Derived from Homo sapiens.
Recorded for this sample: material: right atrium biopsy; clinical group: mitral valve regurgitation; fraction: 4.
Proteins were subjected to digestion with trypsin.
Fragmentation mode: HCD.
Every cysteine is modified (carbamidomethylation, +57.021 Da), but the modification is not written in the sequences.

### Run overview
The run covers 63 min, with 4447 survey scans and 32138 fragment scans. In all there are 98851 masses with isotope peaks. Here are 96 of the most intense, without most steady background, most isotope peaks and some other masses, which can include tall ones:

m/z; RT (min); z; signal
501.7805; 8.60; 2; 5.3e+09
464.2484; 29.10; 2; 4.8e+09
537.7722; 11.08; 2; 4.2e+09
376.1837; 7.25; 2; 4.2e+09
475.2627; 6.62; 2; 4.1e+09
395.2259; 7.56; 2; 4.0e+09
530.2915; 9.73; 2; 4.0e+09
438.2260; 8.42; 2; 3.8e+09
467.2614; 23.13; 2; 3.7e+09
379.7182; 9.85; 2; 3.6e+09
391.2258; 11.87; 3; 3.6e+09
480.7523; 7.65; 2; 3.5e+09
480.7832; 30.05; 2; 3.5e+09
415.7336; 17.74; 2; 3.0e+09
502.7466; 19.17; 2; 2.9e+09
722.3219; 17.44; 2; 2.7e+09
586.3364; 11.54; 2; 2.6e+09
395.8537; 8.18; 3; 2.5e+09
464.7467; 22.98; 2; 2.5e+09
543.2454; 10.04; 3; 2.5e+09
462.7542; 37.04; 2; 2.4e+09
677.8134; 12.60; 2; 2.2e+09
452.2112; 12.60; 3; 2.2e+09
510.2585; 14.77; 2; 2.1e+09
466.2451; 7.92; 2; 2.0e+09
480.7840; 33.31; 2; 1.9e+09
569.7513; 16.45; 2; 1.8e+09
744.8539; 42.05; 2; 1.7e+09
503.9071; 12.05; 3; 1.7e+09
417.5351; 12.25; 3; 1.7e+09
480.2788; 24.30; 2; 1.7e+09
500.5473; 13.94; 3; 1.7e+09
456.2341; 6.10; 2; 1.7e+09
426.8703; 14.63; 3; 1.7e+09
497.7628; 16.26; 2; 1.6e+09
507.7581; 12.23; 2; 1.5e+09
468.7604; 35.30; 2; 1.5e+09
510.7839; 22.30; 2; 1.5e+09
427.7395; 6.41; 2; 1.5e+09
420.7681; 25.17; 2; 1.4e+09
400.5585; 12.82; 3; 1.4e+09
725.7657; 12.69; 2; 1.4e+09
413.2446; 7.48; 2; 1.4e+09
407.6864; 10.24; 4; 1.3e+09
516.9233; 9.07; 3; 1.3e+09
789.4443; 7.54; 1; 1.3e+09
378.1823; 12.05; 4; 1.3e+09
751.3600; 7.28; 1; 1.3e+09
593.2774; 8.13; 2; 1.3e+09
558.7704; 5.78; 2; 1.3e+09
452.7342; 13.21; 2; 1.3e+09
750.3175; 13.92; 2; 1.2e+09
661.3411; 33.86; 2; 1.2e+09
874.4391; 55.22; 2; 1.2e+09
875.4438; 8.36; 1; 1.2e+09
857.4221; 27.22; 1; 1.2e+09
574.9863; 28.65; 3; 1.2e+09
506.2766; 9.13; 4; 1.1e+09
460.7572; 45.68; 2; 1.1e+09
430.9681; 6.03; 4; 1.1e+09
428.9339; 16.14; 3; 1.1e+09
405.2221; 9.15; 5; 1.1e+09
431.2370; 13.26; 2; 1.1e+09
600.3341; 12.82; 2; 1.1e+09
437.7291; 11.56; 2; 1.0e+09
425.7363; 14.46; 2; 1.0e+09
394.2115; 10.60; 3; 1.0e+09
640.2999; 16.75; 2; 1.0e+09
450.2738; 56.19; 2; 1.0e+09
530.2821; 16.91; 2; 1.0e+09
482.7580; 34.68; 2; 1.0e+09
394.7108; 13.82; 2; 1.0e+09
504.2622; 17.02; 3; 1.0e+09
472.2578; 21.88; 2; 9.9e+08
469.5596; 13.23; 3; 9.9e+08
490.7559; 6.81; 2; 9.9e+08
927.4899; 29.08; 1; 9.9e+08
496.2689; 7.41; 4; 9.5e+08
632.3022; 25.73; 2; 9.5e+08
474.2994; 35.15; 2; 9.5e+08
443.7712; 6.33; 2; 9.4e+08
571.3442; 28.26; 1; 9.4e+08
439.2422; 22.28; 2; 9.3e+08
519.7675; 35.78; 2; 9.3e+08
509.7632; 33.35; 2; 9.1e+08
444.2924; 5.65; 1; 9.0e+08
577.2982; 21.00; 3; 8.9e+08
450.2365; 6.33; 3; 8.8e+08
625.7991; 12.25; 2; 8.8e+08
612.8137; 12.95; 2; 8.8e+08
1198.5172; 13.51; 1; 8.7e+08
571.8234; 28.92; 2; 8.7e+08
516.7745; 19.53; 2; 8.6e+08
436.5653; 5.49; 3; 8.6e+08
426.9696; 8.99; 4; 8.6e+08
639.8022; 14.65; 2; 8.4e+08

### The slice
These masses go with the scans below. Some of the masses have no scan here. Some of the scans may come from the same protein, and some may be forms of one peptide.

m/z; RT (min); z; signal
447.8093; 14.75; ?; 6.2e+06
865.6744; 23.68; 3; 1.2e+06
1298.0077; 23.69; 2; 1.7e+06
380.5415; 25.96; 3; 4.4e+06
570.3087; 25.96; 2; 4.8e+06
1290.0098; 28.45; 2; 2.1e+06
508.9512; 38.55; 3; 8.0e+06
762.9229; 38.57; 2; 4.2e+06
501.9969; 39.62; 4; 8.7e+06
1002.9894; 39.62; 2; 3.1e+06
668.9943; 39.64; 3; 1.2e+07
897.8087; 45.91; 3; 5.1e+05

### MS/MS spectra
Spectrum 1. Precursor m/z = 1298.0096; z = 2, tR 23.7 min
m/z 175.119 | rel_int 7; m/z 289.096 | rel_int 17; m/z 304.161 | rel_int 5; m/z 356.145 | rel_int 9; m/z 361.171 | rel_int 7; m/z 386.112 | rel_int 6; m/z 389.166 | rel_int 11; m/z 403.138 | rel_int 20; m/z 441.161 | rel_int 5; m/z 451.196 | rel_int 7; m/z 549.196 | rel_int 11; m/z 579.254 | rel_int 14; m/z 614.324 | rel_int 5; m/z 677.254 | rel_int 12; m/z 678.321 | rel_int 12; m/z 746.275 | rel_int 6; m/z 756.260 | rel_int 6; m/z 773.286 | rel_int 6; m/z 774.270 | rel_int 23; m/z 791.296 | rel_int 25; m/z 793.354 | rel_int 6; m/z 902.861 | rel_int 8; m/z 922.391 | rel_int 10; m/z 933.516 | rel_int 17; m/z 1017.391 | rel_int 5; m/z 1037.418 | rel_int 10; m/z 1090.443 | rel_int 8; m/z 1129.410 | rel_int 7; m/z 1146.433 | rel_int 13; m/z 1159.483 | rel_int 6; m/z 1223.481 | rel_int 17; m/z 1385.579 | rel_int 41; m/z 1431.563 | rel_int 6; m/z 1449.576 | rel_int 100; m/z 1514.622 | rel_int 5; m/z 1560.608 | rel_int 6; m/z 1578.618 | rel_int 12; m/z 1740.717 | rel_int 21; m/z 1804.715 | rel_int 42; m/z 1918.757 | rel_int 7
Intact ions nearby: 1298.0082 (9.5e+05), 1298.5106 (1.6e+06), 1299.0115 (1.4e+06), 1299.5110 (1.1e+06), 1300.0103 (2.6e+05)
Sequence: SSDVCQNPEEPEGEDEDVQM[Oxidation]ER, 99%
From: ABC-type organic anion transporter ABCA8 (ABCA8, O94911)
Fragment ions: y1 at 175.119, internal CQ at 289.096, y2 at 304.161, internal PEE at 356.145, a4 at 361.171, b4 at 389.166, internal CQN at 403.138, y3 at 451.196, b5 at 549.196, y4 at 579.254, y5-64 at 614.324, b6 at 677.254, y5 at 678.321, b7-18 at 773.286, b7-17 at 774.270, b7 at 791.296, y6 at 793.354, y15^2 at 902.861, y7 at 922.391, b9 at 1017.391, y8 at 1037.418, b10-17 at 1129.410, b10 at 1146.433, y10-64 at 1159.483, y10 at 1223.481, y12-64 at 1385.579, y12-18 at 1431.563, y12 at 1449.576, y13-64 at 1514.622, y13-18 at 1560.608, y13 at 1578.618, y15-64 at 1740.717, y15 at 1804.715, y16 at 1918.757

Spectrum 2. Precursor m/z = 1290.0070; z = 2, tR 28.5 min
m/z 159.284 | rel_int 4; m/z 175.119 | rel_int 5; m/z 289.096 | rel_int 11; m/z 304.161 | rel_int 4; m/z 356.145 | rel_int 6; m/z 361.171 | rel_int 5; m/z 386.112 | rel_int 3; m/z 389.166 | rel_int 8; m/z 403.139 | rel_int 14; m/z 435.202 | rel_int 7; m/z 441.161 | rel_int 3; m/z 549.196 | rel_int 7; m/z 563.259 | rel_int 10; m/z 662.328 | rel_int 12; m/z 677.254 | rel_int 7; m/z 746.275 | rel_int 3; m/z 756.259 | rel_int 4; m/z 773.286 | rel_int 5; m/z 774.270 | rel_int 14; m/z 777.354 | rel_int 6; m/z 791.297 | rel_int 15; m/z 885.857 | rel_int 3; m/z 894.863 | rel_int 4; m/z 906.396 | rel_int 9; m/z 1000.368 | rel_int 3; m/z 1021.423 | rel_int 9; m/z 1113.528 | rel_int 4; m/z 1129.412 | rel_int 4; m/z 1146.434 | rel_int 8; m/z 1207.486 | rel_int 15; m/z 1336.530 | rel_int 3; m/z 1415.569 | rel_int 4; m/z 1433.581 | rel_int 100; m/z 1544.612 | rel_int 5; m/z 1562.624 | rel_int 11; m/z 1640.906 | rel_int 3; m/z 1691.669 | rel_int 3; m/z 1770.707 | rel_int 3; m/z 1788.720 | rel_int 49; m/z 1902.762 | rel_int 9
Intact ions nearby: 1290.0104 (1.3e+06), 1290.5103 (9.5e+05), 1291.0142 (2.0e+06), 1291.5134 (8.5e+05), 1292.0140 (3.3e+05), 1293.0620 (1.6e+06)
Against scan 1, this peptide measures about 16.01 Da lighter. Recurring here: that scan's b4, b5, b6, b7, b10, y1 and y2. Shifted by that mass: that scan's y3 to 435.202, y4 to 563.259, y5 to 662.328, y6 to 777.354, y7 to 906.396.
Sequence: SSDVCQNPEEPEGEDEDVQMER, 99%
From: ABC-type organic anion transporter ABCA8 (ABCA8, O94911)
Fragment ions: y1 at 175.119, internal CQ at 289.096, y2 at 304.161, internal PEE at 356.145, a4 at 361.171, b4 at 389.166, internal CQN at 403.139, y3 at 435.202, b5 at 549.196, y4 at 563.259, y5 at 662.328, b6 at 677.254, b7-18 at 773.286, b7-17 at 774.270, y6 at 777.354, b7 at 791.297, y15-18^2 at 885.857, y15^2 at 894.863, y7 at 906.396, b9-17 at 1000.368, y8 at 1021.423, b10-17 at 1129.412, b10 at 1146.434, y10 at 1207.486, y11 at 1336.530, y12-18 at 1415.569, y12 at 1433.581, y13-18 at 1544.612, y13 at 1562.624, y14 at 1691.669, y15-18 at 1770.707, y15 at 1788.720, y16 at 1902.762

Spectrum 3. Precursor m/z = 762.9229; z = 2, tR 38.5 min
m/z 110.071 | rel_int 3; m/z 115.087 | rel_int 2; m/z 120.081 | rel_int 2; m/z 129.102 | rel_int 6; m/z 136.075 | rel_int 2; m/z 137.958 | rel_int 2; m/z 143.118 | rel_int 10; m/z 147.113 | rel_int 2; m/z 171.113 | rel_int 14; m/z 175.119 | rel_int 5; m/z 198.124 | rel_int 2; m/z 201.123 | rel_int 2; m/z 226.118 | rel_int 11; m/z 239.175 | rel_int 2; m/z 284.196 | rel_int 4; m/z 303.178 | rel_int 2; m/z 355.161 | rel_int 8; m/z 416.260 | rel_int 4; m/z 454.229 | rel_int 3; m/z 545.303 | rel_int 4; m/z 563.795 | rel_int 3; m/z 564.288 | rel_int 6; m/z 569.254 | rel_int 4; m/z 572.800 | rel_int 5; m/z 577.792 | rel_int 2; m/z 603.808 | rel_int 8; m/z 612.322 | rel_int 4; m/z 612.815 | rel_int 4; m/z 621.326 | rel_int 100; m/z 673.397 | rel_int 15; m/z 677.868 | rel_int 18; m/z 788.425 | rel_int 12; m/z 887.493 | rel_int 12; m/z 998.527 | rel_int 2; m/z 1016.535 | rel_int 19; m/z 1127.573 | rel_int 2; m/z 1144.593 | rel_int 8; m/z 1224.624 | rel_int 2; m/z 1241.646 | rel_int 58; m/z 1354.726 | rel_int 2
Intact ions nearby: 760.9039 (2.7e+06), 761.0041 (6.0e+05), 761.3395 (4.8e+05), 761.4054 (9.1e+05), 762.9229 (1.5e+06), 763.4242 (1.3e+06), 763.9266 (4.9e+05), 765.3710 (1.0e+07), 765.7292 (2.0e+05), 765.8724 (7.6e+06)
Sequence: GILPQEVDKEIQR, 99%
From: ABC-type organic anion transporter ABCA8 (ABCA8, O94911)
Fragment ions: a2 at 143.118, b2 at 171.113, y1 at 175.119, internal PQ-28 at 198.124, internal PQ at 226.118, b3 at 284.196, y2 at 303.178, internal PQE at 355.161, y3 at 416.260, internal PQEV at 454.229, y4 at 545.303, y9-18^2 at 563.795, y9-17^2 at 564.288, internal PQEVD at 569.254, y9^2 at 572.800, y10-18^2 at 612.322, y10-17^2 at 612.815, y10^2 at 621.326, y5 at 673.397, y11^2 at 677.868, y6 at 788.425, y7 at 887.493, y8-18 at 998.527, y8 at 1016.535, y9-17 at 1127.573, y9 at 1144.593, y10-17 at 1224.624, y10 at 1241.646, y11 at 1354.726

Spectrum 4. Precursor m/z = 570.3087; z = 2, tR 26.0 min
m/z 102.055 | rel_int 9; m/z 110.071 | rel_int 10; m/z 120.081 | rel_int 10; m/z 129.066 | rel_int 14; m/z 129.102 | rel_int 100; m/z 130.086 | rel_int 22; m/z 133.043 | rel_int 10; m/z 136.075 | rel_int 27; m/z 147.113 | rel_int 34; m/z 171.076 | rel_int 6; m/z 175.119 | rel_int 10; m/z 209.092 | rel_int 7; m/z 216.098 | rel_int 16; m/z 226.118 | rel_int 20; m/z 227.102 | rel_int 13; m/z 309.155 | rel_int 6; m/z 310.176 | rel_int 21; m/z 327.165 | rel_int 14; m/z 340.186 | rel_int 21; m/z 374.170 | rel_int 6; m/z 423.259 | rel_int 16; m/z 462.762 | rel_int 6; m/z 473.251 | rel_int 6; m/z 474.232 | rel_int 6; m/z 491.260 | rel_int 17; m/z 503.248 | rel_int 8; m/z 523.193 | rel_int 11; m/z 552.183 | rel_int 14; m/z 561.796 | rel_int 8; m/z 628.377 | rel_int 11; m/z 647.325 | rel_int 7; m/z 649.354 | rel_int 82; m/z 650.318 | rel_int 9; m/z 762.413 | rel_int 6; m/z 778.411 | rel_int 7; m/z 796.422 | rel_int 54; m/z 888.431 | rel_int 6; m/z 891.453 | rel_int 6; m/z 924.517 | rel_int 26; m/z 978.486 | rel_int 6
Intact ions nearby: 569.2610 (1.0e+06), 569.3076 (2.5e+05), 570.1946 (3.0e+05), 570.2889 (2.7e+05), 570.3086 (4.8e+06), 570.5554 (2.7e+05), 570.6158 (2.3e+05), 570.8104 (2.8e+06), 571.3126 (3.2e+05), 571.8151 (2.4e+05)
Sequence: TNKFPELYK, 99%
From: ABC-type organic anion transporter ABCA8 (ABCA8, O94911)
Fragment ions: immonium E at 102.055, immonium F at 120.081, y1-18 at 129.102, y1-17 at 130.086, immonium Y at 136.075, y1 at 147.113, internal PE-18 at 209.092, b2 at 216.098, internal PE at 227.102, y2 at 310.176, b3-17 at 327.165, internal PEL at 340.186, internal FPE at 374.170, y3 at 423.259, y7^2 at 462.762, b4-18 at 473.251, b4-17 at 474.232, b4 at 491.260, internal PELY at 503.248, p-17^2 at 561.796, y5 at 649.354, y6-18 at 778.411, y6 at 796.422, y7 at 924.517

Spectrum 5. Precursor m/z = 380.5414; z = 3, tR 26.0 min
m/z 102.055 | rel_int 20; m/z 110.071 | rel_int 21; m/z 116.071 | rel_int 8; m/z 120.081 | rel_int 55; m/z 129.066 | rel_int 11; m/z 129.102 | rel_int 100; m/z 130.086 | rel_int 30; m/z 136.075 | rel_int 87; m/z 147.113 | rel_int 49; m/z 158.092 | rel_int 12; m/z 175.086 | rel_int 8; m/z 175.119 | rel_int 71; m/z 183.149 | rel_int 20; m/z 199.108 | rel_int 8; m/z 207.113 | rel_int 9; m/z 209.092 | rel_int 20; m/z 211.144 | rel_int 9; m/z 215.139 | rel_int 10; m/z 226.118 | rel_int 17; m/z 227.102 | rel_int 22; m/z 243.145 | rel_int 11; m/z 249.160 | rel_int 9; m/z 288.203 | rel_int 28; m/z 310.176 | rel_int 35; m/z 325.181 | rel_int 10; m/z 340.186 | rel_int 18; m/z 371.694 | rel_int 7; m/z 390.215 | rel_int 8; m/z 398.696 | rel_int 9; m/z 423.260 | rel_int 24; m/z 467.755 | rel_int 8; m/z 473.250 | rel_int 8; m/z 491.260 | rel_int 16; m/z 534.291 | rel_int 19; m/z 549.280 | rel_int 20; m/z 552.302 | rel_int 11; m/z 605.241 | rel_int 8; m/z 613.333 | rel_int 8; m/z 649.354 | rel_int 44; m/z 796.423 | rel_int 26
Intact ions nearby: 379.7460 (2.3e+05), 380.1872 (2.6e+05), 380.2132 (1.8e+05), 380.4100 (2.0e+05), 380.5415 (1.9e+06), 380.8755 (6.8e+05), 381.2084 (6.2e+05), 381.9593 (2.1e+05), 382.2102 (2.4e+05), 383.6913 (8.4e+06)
Same neutral mass as scan 4, at another charge and at about the same time. The peaks in common include that scan's b4, y1, y2, y3, y5 and y6.
Sequence: TNKFPELYK, 99%
From: ABC-type organic anion transporter ABCA8 (ABCA8, O94911)
Fragment ions: immonium E at 102.055, immonium F at 120.081, y1-18 at 129.102, y1-17 at 130.086, immonium Y at 136.075, y1 at 147.113, internal PE-28 at 199.108, internal PE-18 at 209.092, internal PE at 227.102, internal NK at 243.145, y2 at 310.176, y5^2 at 325.181, internal PEL at 340.186, internal NKF at 390.215, y3 at 423.260, b4-18 at 473.250, b4 at 491.260, y4-18 at 534.291, y4 at 552.302, y5 at 649.354, y6 at 796.423

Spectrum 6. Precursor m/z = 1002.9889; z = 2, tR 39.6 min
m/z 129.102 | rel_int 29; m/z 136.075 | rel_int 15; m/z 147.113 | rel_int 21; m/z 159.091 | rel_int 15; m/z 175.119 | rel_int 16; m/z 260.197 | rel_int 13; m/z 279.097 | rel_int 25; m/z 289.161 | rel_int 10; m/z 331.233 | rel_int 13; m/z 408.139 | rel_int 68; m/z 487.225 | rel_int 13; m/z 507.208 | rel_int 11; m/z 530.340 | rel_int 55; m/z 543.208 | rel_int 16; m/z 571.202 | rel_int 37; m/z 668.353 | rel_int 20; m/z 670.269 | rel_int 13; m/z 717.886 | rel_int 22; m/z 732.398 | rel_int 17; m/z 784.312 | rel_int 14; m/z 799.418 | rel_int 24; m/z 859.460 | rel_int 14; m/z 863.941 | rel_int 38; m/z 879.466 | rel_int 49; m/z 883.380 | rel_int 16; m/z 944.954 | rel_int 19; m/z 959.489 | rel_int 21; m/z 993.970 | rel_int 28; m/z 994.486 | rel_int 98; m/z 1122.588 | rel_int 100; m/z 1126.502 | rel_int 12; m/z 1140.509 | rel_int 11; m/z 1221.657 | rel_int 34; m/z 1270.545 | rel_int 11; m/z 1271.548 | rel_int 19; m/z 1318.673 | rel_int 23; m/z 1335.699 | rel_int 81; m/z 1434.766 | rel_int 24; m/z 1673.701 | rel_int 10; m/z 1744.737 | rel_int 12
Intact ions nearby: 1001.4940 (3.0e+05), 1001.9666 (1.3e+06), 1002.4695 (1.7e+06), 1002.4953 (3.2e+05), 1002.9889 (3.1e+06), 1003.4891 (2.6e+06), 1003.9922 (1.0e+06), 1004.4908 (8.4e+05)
Sequence: YDEYVNVKDFSDKINR, 99%
From: Programmed cell death 6-interacting protein (PDCD6IP, Q8WUM4)
Fragment ions: immonium Y at 136.075, y1 at 175.119, b2 at 279.097, y2 at 289.161, b3 at 408.139, internal DEYV at 507.208, y4 at 530.340, a4 at 543.208, b4 at 571.202, y11^2 at 668.353, b5 at 670.269, y12^2 at 717.886, y6 at 732.398, b6 at 784.312, y13^2 at 799.418, y14^2 at 863.941, y7 at 879.466, b7 at 883.380, p-18^2 at 993.970, y8 at 994.486, y9 at 1122.588, b9 at 1126.502, y10 at 1221.657, y11-17 at 1318.673, y11 at 1335.699, y12 at 1434.766

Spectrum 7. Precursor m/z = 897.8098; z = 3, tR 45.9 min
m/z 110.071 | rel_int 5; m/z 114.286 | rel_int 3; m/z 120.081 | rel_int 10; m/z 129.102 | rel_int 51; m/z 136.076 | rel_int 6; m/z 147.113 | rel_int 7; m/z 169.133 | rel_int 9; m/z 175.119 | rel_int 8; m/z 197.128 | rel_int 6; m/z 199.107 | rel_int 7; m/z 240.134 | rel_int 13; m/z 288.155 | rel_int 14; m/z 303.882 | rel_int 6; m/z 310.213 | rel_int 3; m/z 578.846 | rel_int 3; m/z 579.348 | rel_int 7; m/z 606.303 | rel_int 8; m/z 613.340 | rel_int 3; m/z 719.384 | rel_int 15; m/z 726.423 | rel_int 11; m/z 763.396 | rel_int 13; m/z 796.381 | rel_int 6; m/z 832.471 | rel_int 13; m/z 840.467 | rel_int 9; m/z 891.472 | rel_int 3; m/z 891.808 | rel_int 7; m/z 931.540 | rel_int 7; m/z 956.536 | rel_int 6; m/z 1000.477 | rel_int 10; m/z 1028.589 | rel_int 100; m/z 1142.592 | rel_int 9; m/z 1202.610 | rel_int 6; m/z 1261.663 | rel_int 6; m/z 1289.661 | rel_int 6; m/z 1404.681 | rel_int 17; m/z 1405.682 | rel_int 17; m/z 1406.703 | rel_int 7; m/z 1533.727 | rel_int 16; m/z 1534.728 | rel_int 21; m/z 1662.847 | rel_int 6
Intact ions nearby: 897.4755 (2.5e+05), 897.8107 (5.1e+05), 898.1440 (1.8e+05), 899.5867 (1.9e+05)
Sequence: VRTANALNSTNFDEKPVIIASCLR isolated at M+2, 99%
From: ABC-type organic anion transporter ABCA8 (ABCA8, O94911)
Fragment ions: b2-17^2 at 120.081, internal PV-28 at 169.133, y1 at 175.119, internal PV at 197.128, internal PVI at 310.213, y10^2 at 578.846, y10^2 M+1 at 579.348, y5 at 606.303, b6 at 613.340, y6 at 719.384, b7 at 726.423, y7 at 832.471, b8 at 840.467, p-17^3 at 891.472, p-17^3 M+1 at 891.808, y8 at 931.540, y9 at 1028.589, b11 at 1142.592, a12 at 1261.663, b12 at 1289.661, b13 at 1404.681, b13 M+1 at 1405.682, b14 at 1533.727, b14 M+1 at 1534.728

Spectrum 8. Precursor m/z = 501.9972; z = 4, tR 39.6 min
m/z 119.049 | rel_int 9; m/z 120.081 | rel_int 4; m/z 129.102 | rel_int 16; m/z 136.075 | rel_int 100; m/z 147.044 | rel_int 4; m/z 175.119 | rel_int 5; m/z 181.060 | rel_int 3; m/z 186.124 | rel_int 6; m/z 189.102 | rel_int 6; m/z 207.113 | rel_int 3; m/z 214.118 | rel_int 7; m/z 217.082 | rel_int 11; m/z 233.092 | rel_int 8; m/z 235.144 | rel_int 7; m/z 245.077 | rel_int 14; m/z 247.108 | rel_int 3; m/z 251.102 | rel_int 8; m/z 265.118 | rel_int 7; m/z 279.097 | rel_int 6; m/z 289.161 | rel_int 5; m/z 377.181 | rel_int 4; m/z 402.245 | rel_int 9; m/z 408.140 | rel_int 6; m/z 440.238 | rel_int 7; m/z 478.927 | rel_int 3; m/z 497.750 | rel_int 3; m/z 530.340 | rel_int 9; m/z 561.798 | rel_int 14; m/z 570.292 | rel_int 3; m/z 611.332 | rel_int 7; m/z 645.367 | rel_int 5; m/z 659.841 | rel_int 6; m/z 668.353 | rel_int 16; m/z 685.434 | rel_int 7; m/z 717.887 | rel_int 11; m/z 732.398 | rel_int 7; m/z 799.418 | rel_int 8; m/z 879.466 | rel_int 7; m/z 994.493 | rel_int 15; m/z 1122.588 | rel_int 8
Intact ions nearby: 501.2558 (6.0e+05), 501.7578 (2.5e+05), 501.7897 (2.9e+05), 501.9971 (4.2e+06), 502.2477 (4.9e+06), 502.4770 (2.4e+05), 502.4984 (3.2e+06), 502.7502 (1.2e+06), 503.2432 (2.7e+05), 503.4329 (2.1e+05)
The same neutral mass as scan 6, at another charge and at about the same time. The peaks in common include that scan's y4, y6, y7, y8, y9, y11^2, y12^2 and y13^2.
Sequence: YDEYVNVKDFSDKINR, 99%
From: Programmed cell death 6-interacting protein (PDCD6IP, Q8WUM4)
Fragment ions: immonium F at 120.081, immonium Y at 136.075, y1 at 175.119, internal VN-28 at 186.124, internal VN at 214.118, internal DE-28 at 217.082, internal DE at 245.077, a2 at 251.102, b2 at 279.097, y2 at 289.161, internal YVN at 377.181, y3 at 402.245, b3 at 408.140, y7^2 at 440.238, y12^3 at 478.927, y8^2 at 497.750, y4 at 530.340, y9^2 at 561.798, y10^2 at 611.332, y5 at 645.367, y11-17^2 at 659.841, y11^2 at 668.353, y12^2 at 717.887, y6 at 732.398, y13^2 at 799.418, y7 at 879.466, y8 at 994.493, y9 at 1122.588

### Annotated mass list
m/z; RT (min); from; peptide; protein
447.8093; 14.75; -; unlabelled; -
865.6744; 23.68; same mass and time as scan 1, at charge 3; SSDVCQNPEEPEGEDEDVQM[Oxidation]ER; ABCA8
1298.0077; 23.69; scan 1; SSDVCQNPEEPEGEDEDVQM[Oxidation]ER; ABCA8
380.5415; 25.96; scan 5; TNKFPELYK; ABCA8
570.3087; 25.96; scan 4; TNKFPELYK; ABCA8
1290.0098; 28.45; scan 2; SSDVCQNPEEPEGEDEDVQMER; ABCA8
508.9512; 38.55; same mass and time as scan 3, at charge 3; GILPQEVDKEIQR; ABCA8
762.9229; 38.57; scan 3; GILPQEVDKEIQR; ABCA8
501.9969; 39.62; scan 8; YDEYVNVKDFSDKINR; PDCD6IP
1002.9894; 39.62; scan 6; YDEYVNVKDFSDKINR; PDCD6IP
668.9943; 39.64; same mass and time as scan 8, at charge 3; YDEYVNVKDFSDKINR; PDCD6IP
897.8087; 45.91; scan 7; VRTANALNSTNFDEKPVIIASCLR isolated at M+2; ABCA8

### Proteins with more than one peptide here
- Scans 1, 2, 3, 4, 5 and 7: 4 peptides of ABC-type organic anion transporter ABCA8 (ABCA8, O94911). These scans cover residues 587-599, 755-763 and 1241-1286 of its 1621 residues.